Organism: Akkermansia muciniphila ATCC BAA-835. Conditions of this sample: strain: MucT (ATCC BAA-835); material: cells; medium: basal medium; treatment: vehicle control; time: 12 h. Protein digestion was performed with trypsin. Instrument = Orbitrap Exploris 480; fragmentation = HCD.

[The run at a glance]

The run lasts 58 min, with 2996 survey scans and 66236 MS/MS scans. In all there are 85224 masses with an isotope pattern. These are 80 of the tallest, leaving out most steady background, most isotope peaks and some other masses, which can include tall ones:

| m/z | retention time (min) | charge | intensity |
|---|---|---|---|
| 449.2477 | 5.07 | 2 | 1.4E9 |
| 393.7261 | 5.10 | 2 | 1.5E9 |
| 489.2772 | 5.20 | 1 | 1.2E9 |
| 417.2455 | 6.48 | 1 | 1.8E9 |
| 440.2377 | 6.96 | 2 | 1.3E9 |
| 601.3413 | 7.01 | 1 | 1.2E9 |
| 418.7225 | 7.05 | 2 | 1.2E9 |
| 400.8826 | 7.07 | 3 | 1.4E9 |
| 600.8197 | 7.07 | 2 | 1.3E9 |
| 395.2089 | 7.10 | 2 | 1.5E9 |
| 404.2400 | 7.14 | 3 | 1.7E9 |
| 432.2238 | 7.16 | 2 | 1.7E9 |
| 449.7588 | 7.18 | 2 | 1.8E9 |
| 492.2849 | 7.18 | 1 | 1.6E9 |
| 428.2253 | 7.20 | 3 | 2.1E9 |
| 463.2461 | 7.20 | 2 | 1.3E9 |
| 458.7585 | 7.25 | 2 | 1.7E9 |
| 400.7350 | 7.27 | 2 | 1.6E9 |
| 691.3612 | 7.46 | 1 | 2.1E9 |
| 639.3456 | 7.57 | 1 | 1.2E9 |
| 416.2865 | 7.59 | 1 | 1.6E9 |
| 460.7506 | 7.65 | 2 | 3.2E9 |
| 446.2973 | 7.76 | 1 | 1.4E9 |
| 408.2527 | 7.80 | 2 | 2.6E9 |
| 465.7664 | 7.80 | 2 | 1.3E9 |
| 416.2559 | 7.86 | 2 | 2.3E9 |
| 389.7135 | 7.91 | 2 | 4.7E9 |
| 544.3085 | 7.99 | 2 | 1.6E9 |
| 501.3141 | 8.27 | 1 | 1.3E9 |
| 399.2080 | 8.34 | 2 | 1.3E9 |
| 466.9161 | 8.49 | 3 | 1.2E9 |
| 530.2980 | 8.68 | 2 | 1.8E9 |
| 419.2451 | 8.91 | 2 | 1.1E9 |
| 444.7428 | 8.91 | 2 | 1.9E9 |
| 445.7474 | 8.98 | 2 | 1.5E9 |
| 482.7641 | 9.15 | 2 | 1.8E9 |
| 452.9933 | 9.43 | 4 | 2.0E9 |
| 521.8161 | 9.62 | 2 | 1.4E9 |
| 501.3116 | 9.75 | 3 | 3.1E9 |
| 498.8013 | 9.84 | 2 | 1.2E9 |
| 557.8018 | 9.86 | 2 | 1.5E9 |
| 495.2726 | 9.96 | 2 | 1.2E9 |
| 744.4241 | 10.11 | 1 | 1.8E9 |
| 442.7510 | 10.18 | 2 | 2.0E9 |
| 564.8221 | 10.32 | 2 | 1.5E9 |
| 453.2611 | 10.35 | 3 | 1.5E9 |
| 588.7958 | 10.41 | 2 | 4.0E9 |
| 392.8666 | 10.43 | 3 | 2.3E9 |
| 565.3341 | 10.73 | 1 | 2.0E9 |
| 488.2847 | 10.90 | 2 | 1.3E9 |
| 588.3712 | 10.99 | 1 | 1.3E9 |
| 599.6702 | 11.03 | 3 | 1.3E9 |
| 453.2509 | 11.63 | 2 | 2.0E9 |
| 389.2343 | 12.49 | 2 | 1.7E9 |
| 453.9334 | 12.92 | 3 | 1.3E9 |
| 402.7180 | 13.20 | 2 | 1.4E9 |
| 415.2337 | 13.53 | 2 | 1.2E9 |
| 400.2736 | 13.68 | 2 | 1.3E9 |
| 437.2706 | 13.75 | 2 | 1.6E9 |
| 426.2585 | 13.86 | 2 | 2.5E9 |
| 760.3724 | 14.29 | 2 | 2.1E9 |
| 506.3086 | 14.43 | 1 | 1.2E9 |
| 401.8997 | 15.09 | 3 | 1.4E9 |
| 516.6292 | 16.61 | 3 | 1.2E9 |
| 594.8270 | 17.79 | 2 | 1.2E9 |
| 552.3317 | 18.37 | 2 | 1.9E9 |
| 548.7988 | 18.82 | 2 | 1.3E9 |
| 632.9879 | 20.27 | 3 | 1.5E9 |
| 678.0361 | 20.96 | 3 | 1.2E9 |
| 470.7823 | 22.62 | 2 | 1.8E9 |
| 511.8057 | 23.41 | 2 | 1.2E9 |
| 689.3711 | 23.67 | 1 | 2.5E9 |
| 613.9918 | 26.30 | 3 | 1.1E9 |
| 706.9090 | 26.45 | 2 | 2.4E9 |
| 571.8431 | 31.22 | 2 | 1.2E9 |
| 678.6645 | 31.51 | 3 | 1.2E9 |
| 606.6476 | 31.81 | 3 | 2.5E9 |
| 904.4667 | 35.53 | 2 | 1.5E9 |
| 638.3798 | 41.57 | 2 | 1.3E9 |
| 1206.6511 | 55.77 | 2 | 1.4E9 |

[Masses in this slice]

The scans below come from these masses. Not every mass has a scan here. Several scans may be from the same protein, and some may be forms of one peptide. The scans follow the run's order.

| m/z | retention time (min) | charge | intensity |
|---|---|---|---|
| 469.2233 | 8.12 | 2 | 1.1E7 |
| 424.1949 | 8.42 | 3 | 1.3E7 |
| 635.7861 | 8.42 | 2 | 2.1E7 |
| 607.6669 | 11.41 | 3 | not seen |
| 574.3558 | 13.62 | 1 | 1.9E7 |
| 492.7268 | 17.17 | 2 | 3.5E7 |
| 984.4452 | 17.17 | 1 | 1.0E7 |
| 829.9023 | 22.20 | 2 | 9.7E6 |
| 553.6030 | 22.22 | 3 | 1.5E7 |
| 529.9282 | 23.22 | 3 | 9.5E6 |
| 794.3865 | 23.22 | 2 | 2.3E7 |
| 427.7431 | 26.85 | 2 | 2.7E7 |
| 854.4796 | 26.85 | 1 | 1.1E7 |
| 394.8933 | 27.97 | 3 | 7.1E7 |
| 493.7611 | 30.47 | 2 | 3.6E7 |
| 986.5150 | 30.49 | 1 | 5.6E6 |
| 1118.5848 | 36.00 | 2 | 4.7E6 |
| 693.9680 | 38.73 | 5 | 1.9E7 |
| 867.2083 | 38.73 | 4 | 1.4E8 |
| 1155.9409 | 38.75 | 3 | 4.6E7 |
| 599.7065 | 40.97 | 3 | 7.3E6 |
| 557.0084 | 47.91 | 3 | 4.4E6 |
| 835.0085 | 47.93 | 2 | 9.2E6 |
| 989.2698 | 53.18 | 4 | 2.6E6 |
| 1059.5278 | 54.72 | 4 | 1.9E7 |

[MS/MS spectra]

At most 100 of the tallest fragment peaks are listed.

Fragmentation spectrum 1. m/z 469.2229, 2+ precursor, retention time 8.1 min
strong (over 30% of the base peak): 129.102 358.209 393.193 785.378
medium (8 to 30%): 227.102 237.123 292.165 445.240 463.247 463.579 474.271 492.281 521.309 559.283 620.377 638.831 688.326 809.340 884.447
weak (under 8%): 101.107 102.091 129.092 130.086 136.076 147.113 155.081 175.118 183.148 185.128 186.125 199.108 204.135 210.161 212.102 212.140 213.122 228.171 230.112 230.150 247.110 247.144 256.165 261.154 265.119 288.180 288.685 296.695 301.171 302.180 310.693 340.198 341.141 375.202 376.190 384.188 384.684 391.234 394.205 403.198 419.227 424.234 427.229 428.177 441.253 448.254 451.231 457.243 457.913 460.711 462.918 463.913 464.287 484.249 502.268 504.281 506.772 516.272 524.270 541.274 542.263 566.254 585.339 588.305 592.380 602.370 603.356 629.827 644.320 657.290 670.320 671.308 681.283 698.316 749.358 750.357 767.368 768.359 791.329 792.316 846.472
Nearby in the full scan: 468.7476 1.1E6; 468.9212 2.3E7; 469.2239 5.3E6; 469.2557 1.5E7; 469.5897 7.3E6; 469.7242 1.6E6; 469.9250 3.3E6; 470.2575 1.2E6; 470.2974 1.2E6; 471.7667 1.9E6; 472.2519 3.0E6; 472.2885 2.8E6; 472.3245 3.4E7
Peptide matches: {"KQDDFER": 0.70}
Fragment assignments: a1 at 101.107, y1 at 175.118, y5^2+ at 341.141, y3 at 451.231, prec-NH3^2+ at 460.711, y4 at 566.254, y5 at 681.283, y6-H2O at 791.329, y6-NH3 at 792.316, y6 at 809.340
Another precursor seems to contribute: KTYKVPENSPGGK, charge 3, m/z 468.92; its peaks: y1 at 147.113, y2 at 204.135, b2 at 230.150, y3 at 261.154, y4 at 358.209, y5 at 445.240, b4 at 521.309, y6 at 559.283, b5 at 620.377, y7 at 688.326, y8 at 785.378, b7 at 846.472, y9 at 884.447

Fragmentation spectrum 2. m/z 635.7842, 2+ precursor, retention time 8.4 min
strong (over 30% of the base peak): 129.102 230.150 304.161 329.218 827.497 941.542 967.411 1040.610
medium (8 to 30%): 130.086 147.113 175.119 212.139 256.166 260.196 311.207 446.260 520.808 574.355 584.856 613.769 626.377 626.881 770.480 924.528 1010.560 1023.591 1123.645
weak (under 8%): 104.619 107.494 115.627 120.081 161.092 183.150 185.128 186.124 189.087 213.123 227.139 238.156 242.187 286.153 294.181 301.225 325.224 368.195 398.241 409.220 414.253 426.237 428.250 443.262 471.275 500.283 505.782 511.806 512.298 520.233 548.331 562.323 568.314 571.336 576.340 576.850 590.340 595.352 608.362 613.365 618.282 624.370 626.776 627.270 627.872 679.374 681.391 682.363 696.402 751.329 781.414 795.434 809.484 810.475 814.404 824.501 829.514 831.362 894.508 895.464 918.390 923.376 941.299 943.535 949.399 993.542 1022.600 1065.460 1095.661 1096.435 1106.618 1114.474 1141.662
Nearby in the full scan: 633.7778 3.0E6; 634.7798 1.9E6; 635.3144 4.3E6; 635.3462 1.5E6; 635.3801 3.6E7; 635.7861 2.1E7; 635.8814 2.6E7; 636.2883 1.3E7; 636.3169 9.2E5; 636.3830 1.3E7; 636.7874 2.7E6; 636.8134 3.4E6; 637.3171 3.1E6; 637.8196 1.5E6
Peptide matches: {"TSFSGRDTDER": 0.90}
Fragment assignments: imm. F at 120.081, a2 at 161.092, y1 at 175.119, b2 at 189.087, y2-H2O at 286.153, y2 at 304.161, y4 at 520.233, prec-H2O^2+ at 626.776, prec-NH3^2+ at 627.270, b7 at 751.329, y7-NH3 at 831.362, y8-NH3 at 918.390, b9-H2O at 949.399, b9 at 967.411, y9-NH3 at 1065.460
Another precursor seems to contribute: TKVNGPVKGELK, charge 2, m/z 635.38; its peaks: y1 at 147.113, b2 at 230.150, y2 at 260.196, b3 at 329.218, b4 at 443.262, y4 at 446.260, b5 at 500.283, y5 at 574.355, b7 at 696.402, y7 at 770.480, b8 at 824.501, y8 at 827.497, y9 at 941.542, b10 at 1010.560, y10 at 1040.610, b11 at 1123.645

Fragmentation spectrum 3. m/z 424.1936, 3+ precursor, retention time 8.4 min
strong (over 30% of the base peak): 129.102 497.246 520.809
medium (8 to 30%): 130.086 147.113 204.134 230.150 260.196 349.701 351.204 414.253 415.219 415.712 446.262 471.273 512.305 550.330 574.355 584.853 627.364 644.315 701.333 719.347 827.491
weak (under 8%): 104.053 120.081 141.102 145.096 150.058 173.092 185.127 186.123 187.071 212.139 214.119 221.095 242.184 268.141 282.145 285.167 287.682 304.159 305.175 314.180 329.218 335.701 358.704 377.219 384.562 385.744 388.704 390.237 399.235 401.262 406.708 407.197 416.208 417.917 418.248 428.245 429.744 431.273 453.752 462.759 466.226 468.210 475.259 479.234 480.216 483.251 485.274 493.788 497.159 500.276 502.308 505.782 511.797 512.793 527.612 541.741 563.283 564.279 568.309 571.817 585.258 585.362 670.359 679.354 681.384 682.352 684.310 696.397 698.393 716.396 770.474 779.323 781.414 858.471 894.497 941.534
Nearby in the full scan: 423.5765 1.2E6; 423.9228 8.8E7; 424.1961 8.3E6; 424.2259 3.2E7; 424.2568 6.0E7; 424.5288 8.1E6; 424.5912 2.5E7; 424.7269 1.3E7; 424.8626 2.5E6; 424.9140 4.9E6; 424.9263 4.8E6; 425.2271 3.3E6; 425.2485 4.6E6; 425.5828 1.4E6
Peptide matches: {"TSFSGRDTDER": 0.90}
Fragment assignments: imm. F at 120.081, y2 at 304.159, y8^2+ at 468.210, y9^2+ at 541.741, y10^2+ at 585.258
Another precursor seems to contribute: TKVNGPVKGELK, charge 3, m/z 423.92; its peaks: y1 at 147.113, b2 at 230.150, y2 at 260.196, b3 at 329.218, b5 at 500.276, y5 at 574.355, b7 at 696.397, y7 at 770.474, y8 at 827.491, y9 at 941.534

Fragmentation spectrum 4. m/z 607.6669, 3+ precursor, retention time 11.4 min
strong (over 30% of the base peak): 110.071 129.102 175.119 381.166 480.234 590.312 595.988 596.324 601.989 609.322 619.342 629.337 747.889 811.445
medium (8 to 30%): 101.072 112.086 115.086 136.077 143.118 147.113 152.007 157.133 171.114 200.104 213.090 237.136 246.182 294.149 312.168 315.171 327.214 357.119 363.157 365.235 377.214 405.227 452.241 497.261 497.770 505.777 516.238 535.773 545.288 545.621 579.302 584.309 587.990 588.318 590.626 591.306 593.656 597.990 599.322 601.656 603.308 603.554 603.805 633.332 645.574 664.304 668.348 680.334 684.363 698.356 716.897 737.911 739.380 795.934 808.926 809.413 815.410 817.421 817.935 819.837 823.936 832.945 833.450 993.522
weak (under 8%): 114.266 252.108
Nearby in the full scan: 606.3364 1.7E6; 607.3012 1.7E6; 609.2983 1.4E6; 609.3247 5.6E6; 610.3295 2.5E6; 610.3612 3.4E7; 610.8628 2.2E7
Peptide matches: {"GIRQENLPQRPAAASGR": 0.90}
Fragment assignments: imm. Q at 101.072, imm. R-NH3 at 112.086, a2 at 143.118, b2 at 171.114, y1 at 175.119, y7^2+ at 315.171, b3 at 327.214, y10-NH3^2+ at 497.261, y10^2+ at 505.777, b5 at 584.309, b10-NH3^2+ at 588.318, prec-H2O^3+ at 601.656, prec-NH3^3+ at 601.989, y12^2+ at 619.342, y7 at 629.337, b6 at 698.356, y14-NH3^2+ at 739.380, y14^2+ at 747.889, b7 at 811.445, y15-NH3^2+ at 817.421, b16^2+ at 823.936, y10-NH3 at 993.522

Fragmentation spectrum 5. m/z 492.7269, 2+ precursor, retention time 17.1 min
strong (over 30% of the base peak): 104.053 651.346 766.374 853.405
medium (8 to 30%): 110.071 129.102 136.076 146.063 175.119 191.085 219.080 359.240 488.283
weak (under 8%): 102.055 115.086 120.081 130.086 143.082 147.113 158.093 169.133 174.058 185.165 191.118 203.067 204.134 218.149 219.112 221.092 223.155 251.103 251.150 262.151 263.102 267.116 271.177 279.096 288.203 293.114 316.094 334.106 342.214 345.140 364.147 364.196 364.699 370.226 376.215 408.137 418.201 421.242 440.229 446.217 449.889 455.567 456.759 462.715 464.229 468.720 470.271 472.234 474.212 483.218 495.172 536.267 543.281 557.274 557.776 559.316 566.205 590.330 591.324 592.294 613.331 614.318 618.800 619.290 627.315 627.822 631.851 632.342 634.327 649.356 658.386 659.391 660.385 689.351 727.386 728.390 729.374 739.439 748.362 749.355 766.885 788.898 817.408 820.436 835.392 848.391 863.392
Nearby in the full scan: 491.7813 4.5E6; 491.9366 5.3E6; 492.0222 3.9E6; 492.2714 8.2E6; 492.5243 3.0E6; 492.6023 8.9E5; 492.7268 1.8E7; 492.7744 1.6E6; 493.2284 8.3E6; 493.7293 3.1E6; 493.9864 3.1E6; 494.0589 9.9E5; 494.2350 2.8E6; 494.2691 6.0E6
Peptide matches: {"MSDYEAIR": 0.99}
Fragment assignments: imm. E at 102.055, imm. M at 104.053, imm. Y at 136.076, y1-NH3 at 158.093, y1 at 175.119, a2 at 191.085, internal-SD at 203.067, b2 at 219.080, internal-DY-CO at 251.103, y2-NH3 at 271.177, internal-DY at 279.096, y2 at 288.203, internal-YE at 293.114, b3-H2O at 316.094, b3 at 334.106, y3-NH3 at 342.214, y3 at 359.240, internal-DYE at 408.137, y7-H2O^2+ at 418.201, y4-H2O at 470.271, y4 at 488.283, internal-SDYE at 495.172, y5 at 651.346, y6-H2O at 748.362, y6 at 766.374, y7-H2O at 835.392, y7 at 853.405

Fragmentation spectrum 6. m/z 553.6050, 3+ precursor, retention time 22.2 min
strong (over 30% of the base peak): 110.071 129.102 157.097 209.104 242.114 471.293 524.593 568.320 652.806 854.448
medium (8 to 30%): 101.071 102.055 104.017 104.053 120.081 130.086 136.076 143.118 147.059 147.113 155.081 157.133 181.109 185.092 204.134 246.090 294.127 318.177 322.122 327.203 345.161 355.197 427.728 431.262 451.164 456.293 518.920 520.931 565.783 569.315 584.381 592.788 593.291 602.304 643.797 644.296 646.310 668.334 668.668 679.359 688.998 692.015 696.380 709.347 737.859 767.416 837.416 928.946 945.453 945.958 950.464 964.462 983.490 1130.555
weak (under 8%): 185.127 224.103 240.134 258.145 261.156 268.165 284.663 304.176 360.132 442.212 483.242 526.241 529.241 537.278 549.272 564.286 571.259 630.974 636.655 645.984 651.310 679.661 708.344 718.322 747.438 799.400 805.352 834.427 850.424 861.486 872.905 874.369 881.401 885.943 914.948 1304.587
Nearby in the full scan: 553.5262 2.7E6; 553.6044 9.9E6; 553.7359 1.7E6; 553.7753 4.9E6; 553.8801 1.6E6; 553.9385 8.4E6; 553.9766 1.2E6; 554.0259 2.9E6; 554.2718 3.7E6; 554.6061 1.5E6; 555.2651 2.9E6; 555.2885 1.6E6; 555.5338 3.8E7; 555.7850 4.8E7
Peptide matches: {"SPGIC(+71.04)FESAQHLNGK": 0.90}
Fragment assignments: imm. Q at 101.071, imm. E at 102.055, imm. H at 110.071, imm. F at 120.081, y1-H2O at 129.102, y1-NH3 at 130.086, y1 at 147.113, internal-PG at 155.081, a2 at 157.097, b2 at 185.092, y2 at 204.134, b3-H2O at 224.103, b3 at 242.114, internal-PGI at 268.165, y5^2+ at 284.663, internal-C(+71.04)F-CO at 294.127, y3 at 318.177, internal-C(+71.04)F at 322.122, a4 at 327.203, internal-GIC(+71.04) at 345.161, b4 at 355.197, y8^2+ at 427.728, y4 at 431.262, internal-PGIC(+71.04) at 442.212, internal-C(+71.04)FE at 451.164, y9-H2O^2+ at 483.242, y14^3+ at 524.593, b5 at 529.241, y10^2+ at 565.783, y5 at 568.320, y11-H2O^2+ at 643.797, y11-NH3^2+ at 644.296, y11^2+ at 652.806, y6-NH3 at 679.359, y6 at 696.380, y12^2+ at 709.347, internal-PGIC(+71.04)FE at 718.322, y13^2+ at 737.859, y7 at 767.416, b7 at 805.352, y8-NH3 at 837.416, y8 at 854.448, b8-H2O at 874.369, y9 at 983.490, y10 at 1130.555

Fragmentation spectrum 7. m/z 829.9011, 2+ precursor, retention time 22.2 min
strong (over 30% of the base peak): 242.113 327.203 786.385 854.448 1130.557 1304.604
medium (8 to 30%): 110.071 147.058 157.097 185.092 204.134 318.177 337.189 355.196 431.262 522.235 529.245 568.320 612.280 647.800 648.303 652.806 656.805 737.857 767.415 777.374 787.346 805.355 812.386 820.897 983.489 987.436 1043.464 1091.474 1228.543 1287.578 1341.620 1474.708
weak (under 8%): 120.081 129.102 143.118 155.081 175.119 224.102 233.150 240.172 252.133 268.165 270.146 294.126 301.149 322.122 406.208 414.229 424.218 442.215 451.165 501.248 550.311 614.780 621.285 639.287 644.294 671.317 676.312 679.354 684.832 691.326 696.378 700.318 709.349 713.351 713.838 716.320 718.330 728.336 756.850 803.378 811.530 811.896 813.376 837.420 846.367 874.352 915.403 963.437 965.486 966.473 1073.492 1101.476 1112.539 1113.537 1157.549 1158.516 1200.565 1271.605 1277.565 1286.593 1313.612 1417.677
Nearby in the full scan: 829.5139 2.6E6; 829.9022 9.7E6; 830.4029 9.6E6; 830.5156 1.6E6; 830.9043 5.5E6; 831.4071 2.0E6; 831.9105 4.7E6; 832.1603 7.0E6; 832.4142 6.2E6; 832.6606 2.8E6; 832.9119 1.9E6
Same neutral mass as scan 6, in a different charge state and at about the same time. Shared peaks include that scan's y6, y7, y8, y9, y10, y11^2+, y12^2+ and y13^2+.
Peptide matches: {"SPGIC(+71.04)FESAQHLNGK": 0.90}
Fragment assignments: imm. H at 110.071, imm. F at 120.081, y1-H2O at 129.102, internal-PG at 155.081, a2 at 157.097, b2 at 185.092, y2 at 204.134, b3-H2O at 224.102, b3 at 242.113, internal-PGI at 268.165, internal-C(+71.04)F-CO at 294.126, y3-NH3 at 301.149, y3 at 318.177, internal-C(+71.04)F at 322.122, a4 at 327.203, b4-H2O at 337.189, b4 at 355.196, y4 at 431.262, internal-C(+71.04)FE at 451.165, a5 at 501.248, b5 at 529.245, y5 at 568.320, b11^2+ at 614.780, y11-NH3^2+ at 644.294, y11^2+ at 652.806, b12^2+ at 671.317, b6 at 676.312, y6-NH3 at 679.354, y6 at 696.378, y12^2+ at 709.349, b13^2+ at 728.336, y13^2+ at 737.857, b14^2+ at 756.850, y7 at 767.415, y14-H2O^2+ at 777.374, y14^2+ at 786.385, b7-H2O at 787.346, b7 at 805.355, prec-H2O^2+ at 820.897, y8-NH3 at 837.420, y8 at 854.448, y9-H2O at 965.486, y9 at 983.489, b10 at 1091.474, y10-H2O at 1112.539, y10-NH3 at 1113.537, y10 at 1130.557, b11 at 1228.543, y11-H2O at 1286.593, y11-NH3 at 1287.578, y11 at 1304.604, b12 at 1341.620, y12 at 1417.677, y13 at 1474.708

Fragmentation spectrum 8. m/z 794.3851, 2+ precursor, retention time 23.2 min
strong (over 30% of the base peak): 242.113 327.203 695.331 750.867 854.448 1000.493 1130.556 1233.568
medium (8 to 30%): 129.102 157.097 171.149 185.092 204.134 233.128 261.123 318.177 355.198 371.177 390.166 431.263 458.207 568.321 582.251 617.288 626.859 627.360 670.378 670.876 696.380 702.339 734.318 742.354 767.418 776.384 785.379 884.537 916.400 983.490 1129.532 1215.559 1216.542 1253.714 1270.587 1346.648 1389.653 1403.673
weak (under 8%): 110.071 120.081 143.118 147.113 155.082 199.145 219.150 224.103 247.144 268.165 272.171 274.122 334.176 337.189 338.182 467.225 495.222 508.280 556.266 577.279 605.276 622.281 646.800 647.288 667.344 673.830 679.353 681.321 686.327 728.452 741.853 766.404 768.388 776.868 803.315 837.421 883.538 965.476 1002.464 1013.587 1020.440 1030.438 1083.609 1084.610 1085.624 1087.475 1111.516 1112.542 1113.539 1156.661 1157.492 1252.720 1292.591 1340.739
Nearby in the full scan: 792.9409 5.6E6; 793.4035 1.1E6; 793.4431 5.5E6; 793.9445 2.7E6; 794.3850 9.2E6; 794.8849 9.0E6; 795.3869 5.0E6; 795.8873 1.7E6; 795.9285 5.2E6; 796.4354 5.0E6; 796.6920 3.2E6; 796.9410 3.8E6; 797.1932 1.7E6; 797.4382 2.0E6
Compared with scan 7, the neutral mass is about 71.03 Da lighter. The peaks in common include that scan's y3, y4, y5, y6, y7, y8, y9 and y10. Moved by the same mass: that scan's b5 to 458.207, b6 to 605.276, b7 to 734.318, b10 to 1020.440, b12 to 1270.587.
Peptide matches: {"SPGICFESAQHLNGK": 0.99}
Fragment assignments: imm. H at 110.071, imm. F at 120.081, y1-H2O at 129.102, y1 at 147.113, internal-PG at 155.082, a2 at 157.097, b2 at 185.092, y2 at 204.134, b3-H2O at 224.103, b3 at 242.113, internal-PGI at 268.165, internal-GIC at 274.122, y3 at 318.177, a4 at 327.203, b4-H2O at 337.189, b4 at 355.198, internal-PGIC at 371.177, y4 at 431.263, b5 at 458.207, y5 at 568.321, a6 at 577.279, b6 at 605.276, y11^2+ at 617.288, internal-PGICFE at 647.288, y12^2+ at 673.830, y6-NH3 at 679.353, y6 at 696.380, y13^2+ at 702.339, b7 at 734.318, y14-NH3^2+ at 742.354, y14^2+ at 750.867, y7 at 767.418, prec-H2O^2+ at 785.379, y8-NH3 at 837.421, y8 at 854.448, y9-H2O at 965.476, y9 at 983.490, b10 at 1020.440, y10-H2O at 1112.542, y10-NH3 at 1113.539, y10 at 1130.556, y11-H2O at 1215.559, y11-NH3 at 1216.542, y11 at 1233.568, b12 at 1270.587, y12 at 1346.648, y13 at 1403.673

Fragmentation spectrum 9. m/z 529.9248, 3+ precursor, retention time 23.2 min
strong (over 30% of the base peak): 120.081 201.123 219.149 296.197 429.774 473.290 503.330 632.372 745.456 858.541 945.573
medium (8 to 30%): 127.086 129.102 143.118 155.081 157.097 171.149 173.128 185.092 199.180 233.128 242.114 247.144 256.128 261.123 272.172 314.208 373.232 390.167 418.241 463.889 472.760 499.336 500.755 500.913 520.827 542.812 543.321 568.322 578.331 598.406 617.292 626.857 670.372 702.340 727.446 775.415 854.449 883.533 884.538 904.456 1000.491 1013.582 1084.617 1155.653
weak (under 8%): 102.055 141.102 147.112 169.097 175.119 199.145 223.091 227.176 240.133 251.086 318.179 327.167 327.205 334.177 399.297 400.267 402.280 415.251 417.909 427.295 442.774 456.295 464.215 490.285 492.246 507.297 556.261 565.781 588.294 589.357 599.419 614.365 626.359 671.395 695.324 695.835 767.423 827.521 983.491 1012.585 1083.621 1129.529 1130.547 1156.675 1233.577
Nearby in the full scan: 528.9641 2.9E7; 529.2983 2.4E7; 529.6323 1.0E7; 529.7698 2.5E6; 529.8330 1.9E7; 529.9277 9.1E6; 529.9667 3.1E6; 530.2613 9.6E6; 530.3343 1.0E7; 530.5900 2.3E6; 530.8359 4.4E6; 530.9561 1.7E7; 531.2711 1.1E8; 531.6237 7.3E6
The same neutral mass as scan 8, at another charge and at about the same time. Shared peaks include that scan's y5, y7, y8, y9, y10, y11, y11^2+ and y13^2+.
Peptide matches: {"SPGICFESAQHLNGK": 0.90}
Fragment assignments: imm. E at 102.055, imm. F at 120.081, y1-H2O at 129.102, y1 at 147.112, a2 at 157.097, b2 at 185.092, b3 at 242.114, y3 at 318.179, y9^2+ at 492.246, y14^3+ at 500.913, y10^2+ at 565.781, y5 at 568.322, y11^2+ at 617.292, y13^2+ at 702.340, y7 at 767.423, y8 at 854.449, y9 at 983.491, y10 at 1130.547, y11 at 1233.577
Another precursor seems to contribute: FVSPAAEGVEVVKPR, charge 3, m/z 528.96; its peaks: y1 at 175.119, b2 at 247.144, y2 at 272.172, b3 at 334.177, y3 at 400.267, y4 at 499.336, y5 at 598.406, y6 at 727.446, y8 at 883.533, y9 at 1012.585, y10 at 1083.621

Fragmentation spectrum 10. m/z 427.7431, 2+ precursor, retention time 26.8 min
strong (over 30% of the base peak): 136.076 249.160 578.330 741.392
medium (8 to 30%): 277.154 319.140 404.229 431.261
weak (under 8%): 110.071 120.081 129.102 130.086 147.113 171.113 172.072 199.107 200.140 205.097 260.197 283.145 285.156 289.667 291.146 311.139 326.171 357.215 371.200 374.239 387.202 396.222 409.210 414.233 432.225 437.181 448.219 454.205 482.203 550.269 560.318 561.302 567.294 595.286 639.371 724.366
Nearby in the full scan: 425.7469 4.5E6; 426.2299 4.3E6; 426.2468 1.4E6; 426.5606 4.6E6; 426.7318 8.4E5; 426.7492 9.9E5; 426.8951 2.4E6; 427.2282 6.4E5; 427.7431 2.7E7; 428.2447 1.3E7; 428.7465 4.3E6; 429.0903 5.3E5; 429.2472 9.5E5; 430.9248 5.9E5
Peptide matches: {"LYFGNIK": 0.99}
Fragment assignments: imm. F at 120.081, y1-H2O at 129.102, y1-NH3 at 130.086, imm. Y at 136.076, y1 at 147.113, internal-GN at 172.072, internal-FG at 205.097, a2 at 249.160, y2 at 260.197, b2 at 277.154, internal-YF-CO at 283.145, internal-GNI at 285.156, y5^2+ at 289.667, internal-YF at 311.139, internal-FGN at 319.140, y3-NH3 at 357.215, y6^2+ at 371.200, y3 at 374.239, y4-NH3 at 414.233, y4 at 431.261, internal-FGNI at 432.225, internal-YFGN at 482.203, y5-NH3 at 561.302, a5 at 567.294, y5 at 578.330, b5 at 595.286, y6-NH3 at 724.366, y6 at 741.392

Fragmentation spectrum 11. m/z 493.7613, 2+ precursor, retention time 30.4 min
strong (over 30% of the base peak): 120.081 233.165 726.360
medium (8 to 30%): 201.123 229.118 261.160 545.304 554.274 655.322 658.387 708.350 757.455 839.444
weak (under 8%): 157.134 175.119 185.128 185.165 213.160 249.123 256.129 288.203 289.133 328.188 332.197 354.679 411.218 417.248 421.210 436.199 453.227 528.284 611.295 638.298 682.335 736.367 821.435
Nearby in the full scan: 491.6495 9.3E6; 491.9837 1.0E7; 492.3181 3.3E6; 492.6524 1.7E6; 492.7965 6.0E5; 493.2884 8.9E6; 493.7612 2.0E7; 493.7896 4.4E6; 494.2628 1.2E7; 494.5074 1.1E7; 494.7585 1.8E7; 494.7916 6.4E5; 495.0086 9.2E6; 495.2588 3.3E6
Peptide matches: {"FLATTFMR": 0.99}
Fragment assignments: imm. F at 120.081, internal-LA-CO at 157.134, y1 at 175.119, internal-LA at 185.128, a2 at 233.165, internal-TF at 249.123, b2 at 261.160, y2-NH3 at 289.133, b3 at 332.197, y6-H2O^2+ at 354.679, y7-H2O^2+ at 411.218, internal-ATTF at 421.210, y3-NH3 at 436.199, y3 at 453.227, y4 at 554.274, y5-NH3 at 638.298, y5 at 655.322, y6-H2O at 708.350, y6 at 726.360, y7-H2O at 821.435, y7 at 839.444
Another precursor seems to contribute: DLVLQELR, charge 2, m/z 493.29; its peaks: b2 at 229.118, y2 at 288.203, b3 at 328.188, y3 at 417.248, y4 at 545.304, y5 at 658.387, y6 at 757.455

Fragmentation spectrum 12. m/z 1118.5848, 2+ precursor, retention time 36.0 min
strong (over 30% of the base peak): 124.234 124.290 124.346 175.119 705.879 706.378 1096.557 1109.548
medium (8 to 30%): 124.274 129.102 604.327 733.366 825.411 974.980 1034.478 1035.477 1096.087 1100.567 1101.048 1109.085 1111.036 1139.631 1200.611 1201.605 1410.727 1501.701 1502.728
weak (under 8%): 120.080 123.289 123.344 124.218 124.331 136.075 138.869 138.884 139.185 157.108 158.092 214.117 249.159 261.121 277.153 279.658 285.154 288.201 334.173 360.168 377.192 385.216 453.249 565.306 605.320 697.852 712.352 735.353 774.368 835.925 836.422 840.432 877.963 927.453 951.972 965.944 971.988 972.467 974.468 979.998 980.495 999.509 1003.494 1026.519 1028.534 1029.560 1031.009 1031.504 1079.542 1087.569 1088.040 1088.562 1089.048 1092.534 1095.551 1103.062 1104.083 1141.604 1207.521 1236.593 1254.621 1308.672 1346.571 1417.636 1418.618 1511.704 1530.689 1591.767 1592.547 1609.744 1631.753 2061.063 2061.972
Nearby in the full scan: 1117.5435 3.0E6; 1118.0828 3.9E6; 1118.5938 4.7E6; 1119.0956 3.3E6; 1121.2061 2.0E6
Peptide matches: {"YLGFKTDRDIVSQFYNIR via the M+1 peak": 0.90}
Fragment assignments: imm. F at 120.080, imm. Y at 136.075, y1-H2O at 157.108, y1-NH3 at 158.092, y1 at 175.119, a2 at 249.159, b2 at 277.153, y2 at 288.201, b3 at 334.173, y3-NH3 at 385.216, y4 at 565.306, b10^2+ at 605.320, y11^2+ at 705.879, y11^2+ isotope at 706.378, b7 at 825.411, b14^2+ at 835.925, b14^2+ isotope at 836.422, y6 at 840.432, y14^2+ at 877.963, y7 at 927.453, b16^2+ at 974.468, y16^2+ at 979.998, y16^2+ isotope at 980.495, y8 at 1026.519, b17^2+ at 1031.009, b17^2+ isotope at 1031.504, b9 at 1096.557, prec-H2O^2+ at 1109.085, prec-NH3^2+ at 1109.548, y9 at 1139.631, y10 at 1254.621, b11 at 1308.672, y11 at 1410.727, b17 at 2061.063
Another precursor seems to contribute: VNAFANALARGDWDEAGVAMR, charge 2, m/z 1117.54; its peaks: b2 at 214.117, b3 at 285.154, y3 at 377.192, y7 at 733.366, b12 at 1200.611, b14 at 1501.701

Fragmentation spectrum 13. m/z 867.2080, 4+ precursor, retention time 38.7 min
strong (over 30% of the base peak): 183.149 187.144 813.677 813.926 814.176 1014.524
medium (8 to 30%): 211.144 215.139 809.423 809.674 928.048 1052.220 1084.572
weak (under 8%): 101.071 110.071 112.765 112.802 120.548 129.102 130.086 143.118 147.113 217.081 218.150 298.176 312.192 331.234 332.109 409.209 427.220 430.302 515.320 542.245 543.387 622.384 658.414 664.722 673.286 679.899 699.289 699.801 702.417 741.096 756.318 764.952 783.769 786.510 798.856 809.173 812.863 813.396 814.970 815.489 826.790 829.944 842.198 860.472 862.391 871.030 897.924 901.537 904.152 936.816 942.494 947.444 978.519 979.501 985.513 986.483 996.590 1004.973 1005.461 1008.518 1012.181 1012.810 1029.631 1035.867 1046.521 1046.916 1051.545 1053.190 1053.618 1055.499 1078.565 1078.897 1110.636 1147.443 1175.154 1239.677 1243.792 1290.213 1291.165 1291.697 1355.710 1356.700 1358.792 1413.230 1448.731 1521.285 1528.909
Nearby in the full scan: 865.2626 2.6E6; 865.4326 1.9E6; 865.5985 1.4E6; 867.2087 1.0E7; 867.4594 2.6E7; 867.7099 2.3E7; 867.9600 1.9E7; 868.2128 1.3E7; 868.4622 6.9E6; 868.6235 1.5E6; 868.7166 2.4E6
Peptide matches: {"TLPLSEDMTEEDLHNLVAVDTIKDKDLVLAK": 0.99}
Fragment assignments: imm. H at 110.071, y1-H2O at 129.102, y1-NH3 at 130.086, y1 at 147.113, a2 at 187.144, b2 at 215.139, y2 at 218.150, internal-PLS at 298.176, b3 at 312.192, y3 at 331.234, internal-SED at 332.109, internal-PLSE at 427.220, y4 at 430.302, y9^2+ at 515.320, internal-PLSED at 542.245, y5 at 543.387, y11^2+ at 622.384, y6 at 658.414, y18^3+ at 664.722, internal-PLSEDM at 673.286, y12^2+ at 679.899, y19^3+ at 702.417, y14^2+ at 764.952, y21^3+ at 783.769, y7 at 786.510, y29^4+ at 813.677, y29^4+ isotope at 813.926, y29^4+ 2nd isotope at 814.176, y22^3+ at 826.790, y23^3+ at 860.472, y16^2+ at 871.030, y8 at 901.537, y24^3+ at 904.152, y17^2+ at 928.048, b25^3+ at 936.816, y25^3+ at 942.494, y26^3+ at 985.513, y18^2+ at 996.590, b18^2+ at 1004.973, y27^3+ at 1014.524, y9 at 1029.631, y28^3+ at 1052.220, y29^3+ at 1084.572, y20^2+ at 1110.636, y21^2+ at 1175.154, y22^2+ at 1239.677, y23^2+ at 1290.213, y24^2+ at 1355.710, y12 at 1358.792, y25^2+ at 1413.230, y27^2+ at 1521.285, y14 at 1528.909

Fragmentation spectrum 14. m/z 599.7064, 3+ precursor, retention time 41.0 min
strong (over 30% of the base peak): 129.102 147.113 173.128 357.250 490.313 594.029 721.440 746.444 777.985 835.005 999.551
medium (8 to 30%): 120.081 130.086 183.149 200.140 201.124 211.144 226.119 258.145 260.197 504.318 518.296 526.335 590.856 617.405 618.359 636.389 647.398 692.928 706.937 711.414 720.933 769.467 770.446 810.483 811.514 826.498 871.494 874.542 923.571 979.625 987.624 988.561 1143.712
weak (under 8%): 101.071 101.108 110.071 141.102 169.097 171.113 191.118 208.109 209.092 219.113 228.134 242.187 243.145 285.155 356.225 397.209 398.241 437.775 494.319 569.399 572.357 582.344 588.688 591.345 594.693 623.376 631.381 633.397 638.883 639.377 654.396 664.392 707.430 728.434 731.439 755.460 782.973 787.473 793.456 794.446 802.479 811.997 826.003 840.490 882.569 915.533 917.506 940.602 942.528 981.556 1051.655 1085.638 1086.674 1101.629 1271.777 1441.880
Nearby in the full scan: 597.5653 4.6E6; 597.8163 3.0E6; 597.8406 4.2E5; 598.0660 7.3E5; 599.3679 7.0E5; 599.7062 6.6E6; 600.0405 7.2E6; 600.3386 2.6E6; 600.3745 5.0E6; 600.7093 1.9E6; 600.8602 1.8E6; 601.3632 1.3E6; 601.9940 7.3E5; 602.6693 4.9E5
Peptide matches: {"KNIGLQGVLKEIFPIK": 0.99}
Fragment assignments: imm. Q at 101.071, a1 at 101.108, imm. F at 120.081, y1-H2O at 129.102, y1-NH3 at 130.086, y1 at 147.113, internal-IG at 171.113, internal-PI-CO at 183.149, internal-NI-CO at 200.140, internal-PI at 211.144, b2-NH3 at 226.119, internal-NI at 228.134, y2-H2O at 242.187, b2 at 243.145, internal-KE at 258.145, y2 at 260.197, internal-NIG at 285.155, b3 at 356.225, y3 at 357.250, internal-NIGL at 398.241, y7^2+ at 437.775, y8^2+ at 494.319, y4 at 504.318, internal-KEIF at 518.296, b5 at 526.335, y10^2+ at 572.357, b11-NH3^2+ at 582.344, b11^2+ at 590.856, prec-NH3^3+ at 594.029, y5 at 617.405, y11^2+ at 636.389, b12-NH3^2+ at 638.883, b12^2+ at 647.398, b6 at 654.396, y12^2+ at 692.928, b7 at 711.414, b13^2+ at 720.933, y13^2+ at 721.440, y6-H2O at 728.434, y6 at 746.444, b14^2+ at 769.467, y14^2+ at 777.985, b8-NH3 at 793.456, b8 at 810.483, b15^2+ at 826.003, y15-NH3^2+ at 826.498, y15^2+ at 835.005, y7 at 874.542, b9 at 923.571, y8 at 987.624, b10 at 1051.655, y10 at 1143.712, y11 at 1271.777, y13 at 1441.880

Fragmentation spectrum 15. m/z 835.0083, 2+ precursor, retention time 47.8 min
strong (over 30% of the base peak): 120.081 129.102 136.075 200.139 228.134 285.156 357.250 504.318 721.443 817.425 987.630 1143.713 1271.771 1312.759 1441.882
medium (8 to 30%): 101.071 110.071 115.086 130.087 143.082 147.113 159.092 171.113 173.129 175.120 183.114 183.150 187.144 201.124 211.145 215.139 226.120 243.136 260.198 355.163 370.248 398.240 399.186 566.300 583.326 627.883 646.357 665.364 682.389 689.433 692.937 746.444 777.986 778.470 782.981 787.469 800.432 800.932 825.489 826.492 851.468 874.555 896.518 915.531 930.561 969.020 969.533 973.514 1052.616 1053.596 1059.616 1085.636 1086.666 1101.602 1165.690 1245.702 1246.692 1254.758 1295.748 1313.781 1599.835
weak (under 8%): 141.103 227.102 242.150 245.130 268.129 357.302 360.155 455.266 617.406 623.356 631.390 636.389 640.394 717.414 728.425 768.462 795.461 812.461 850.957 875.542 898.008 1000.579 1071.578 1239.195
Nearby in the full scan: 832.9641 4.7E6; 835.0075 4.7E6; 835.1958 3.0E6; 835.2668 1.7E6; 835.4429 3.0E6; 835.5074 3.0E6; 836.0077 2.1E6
Relative to scan 14, this peptide measures about 128.10 Da lighter. Shared peaks include scan 14's y8, y10, y11, y11^2+, y12^2+, y13, y13^2+ and y14^2+. Moved by the same mass: that scan's b3 to 228.134 (b2 here), b5 to 398.240 (b4 here), b7 to 583.326 (b6 here), b8 to 682.389 (b7 here).
Peptide matches: {"NIGLQGVLKEIFPIK": 0.99}
Fragment assignments: imm. Q at 101.071, imm. F at 120.081, y1-H2O at 129.102, y1-NH3 at 130.087, y1 at 147.113, internal-IG at 171.113, internal-PI-CO at 183.150, a2 at 200.139, internal-PI at 211.145, internal-EI-CO at 215.139, b2 at 228.134, internal-LQ at 242.150, internal-EI at 243.136, internal-FP at 245.130, y2 at 260.198, b3-NH3 at 268.129, b3 at 285.156, y3 at 357.250, a4 at 370.248, b4 at 398.240, y4 at 504.318, b6-NH3 at 566.300, b6 at 583.326, y5 at 617.406, y11-NH3^2+ at 627.883, y11^2+ at 636.389, b7-NH3 at 665.364, b7 at 682.389, y12^2+ at 692.937, y13^2+ at 721.443, y6-H2O at 728.425, y6 at 746.444, y14^2+ at 777.986, prec-NH3^2+ at 826.492, y8 at 987.630, b10 at 1052.616, y10 at 1143.713, b11 at 1165.690, y11-NH3 at 1254.758, y11 at 1271.771, b12-NH3 at 1295.748, b12 at 1312.759, y13 at 1441.882

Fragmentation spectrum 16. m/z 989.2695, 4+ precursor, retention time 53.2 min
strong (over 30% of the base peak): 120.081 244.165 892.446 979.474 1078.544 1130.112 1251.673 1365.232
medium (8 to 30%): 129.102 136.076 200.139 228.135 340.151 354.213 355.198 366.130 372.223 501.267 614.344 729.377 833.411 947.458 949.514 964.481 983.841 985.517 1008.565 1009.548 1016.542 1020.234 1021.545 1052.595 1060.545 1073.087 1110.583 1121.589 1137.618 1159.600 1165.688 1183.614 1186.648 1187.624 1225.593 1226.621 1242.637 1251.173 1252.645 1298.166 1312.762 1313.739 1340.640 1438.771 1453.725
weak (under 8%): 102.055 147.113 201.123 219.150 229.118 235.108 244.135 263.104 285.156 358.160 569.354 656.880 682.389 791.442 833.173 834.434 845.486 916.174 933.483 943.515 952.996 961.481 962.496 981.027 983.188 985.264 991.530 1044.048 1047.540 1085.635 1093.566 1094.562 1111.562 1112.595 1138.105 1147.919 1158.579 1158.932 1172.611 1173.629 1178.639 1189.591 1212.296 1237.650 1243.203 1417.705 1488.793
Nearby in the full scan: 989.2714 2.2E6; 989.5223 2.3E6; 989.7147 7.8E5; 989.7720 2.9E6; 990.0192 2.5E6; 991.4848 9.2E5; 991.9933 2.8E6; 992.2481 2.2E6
Against scan 15, this peptide measures about 2285.05 Da heavier. The peaks in common include that scan's b2, b3, b7, b10, b11, b12 and y1.
Peptide matches: {"NIGLQGVLKEIFPIKSYDENIELDFVSYDIEQPK": 0.99}
Fragment assignments: imm. E at 102.055, imm. F at 120.081, y1-H2O at 129.102, imm. Y at 136.076, y1 at 147.113, a2 at 200.139, internal-LD-CO at 201.123, b2 at 228.135, internal-LD at 229.118, internal-DF-CO at 235.108, y2 at 244.165, internal-DF at 263.104, b3 at 285.156, internal-ELD-H2O at 340.151, y3-H2O at 354.213, y3-NH3 at 355.198, internal-ELD at 358.160, internal-SYD at 366.130, y3 at 372.223, y4 at 501.267, y5 at 614.344, b12^2+ at 656.880, b7 at 682.389, y6 at 729.377, b21^3+ at 791.442, b22^3+ at 834.434, y7 at 892.446, y8-H2O at 961.481, y8 at 979.474, b18^2+ at 1008.565, b27^3+ at 1021.545, b10 at 1052.595, y9-H2O at 1060.545, b19^2+ at 1073.087, y9 at 1078.544, b20-NH3^2+ at 1121.589, b20^2+ at 1130.112, b11 at 1165.688, b21^2+ at 1186.648, y10 at 1225.593, b32^3+ at 1237.650, b22-NH3^2+ at 1242.637, b22^2+ at 1251.173, b22^2+ isotope at 1251.673, b12 at 1312.762, y11 at 1340.640, b24^2+ at 1365.232, b25^2+ at 1438.771, y12 at 1453.725

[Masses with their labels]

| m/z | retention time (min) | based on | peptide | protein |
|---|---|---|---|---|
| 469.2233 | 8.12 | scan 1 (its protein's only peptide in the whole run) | KQDDFER (uncertain) | Rhodanese domain-containing protein (B2UM87), if the peptide is right (rests on one peptide) |
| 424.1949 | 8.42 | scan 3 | TSFSGRDTDER | Uncharacterized protein (B2ULS3) |
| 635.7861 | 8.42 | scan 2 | TSFSGRDTDER | Uncharacterized protein (B2ULS3) |
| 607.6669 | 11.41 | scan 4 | GIRQENLPQRPAAASGR | Uncharacterized protein (B2ULS3) |
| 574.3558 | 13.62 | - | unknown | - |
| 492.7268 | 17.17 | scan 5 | MSDYEAIR | rpoB |
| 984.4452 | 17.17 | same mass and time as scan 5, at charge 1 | MSDYEAIR | rpoB |
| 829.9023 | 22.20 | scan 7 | SPGIC(+71.04)FESAQHLNGK | rpoB |
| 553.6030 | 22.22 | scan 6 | SPGIC(+71.04)FESAQHLNGK | rpoB |
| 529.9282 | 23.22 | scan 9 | SPGICFESAQHLNGK | rpoB |
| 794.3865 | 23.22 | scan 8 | SPGICFESAQHLNGK | rpoB |
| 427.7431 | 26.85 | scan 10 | LYFGNIK | rpoB |
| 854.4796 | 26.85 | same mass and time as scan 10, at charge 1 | LYFGNIK | rpoB |
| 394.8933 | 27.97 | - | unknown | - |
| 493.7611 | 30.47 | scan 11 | FLATTFMR | rpoB |
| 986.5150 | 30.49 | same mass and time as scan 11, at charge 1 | FLATTFMR | rpoB |
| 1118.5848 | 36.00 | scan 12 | YLGFKTDRDIVSQFYNIR via the M+1 peak | rpoB |
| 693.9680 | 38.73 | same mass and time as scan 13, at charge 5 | TLPLSEDMTEEDLHNLVAVDTIKDKDLVLAK | rpoB |
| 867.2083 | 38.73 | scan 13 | TLPLSEDMTEEDLHNLVAVDTIKDKDLVLAK | rpoB |
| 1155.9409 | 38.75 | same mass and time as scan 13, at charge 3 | TLPLSEDMTEEDLHNLVAVDTIKDKDLVLAK | rpoB |
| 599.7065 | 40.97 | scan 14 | KNIGLQGVLKEIFPIK | rpoB |
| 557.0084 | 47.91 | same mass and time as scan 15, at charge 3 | NIGLQGVLKEIFPIK | rpoB |
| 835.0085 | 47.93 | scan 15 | NIGLQGVLKEIFPIK | rpoB |
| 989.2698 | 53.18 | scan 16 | NIGLQGVLKEIFPIKSYDENIELDFVSYDIEQPK | rpoB |
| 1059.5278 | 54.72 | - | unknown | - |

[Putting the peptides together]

- Scans 2, 3 and 4: 2 peptides of Uncharacterized protein (Amuc_0122, B2ULS3). These scans cover residues 73-100 of its 162 residues.
- Scans 5, 6, 7, 8, 9, 10, 11, 12, 13, 14, 15 and 16: 9 peptides of DNA-directed RNA polymerase subunit beta (rpoB, B2UQY2). These scans cover residues 5-11, 41-83, 139-153 and 191-247 of its 1312 residues.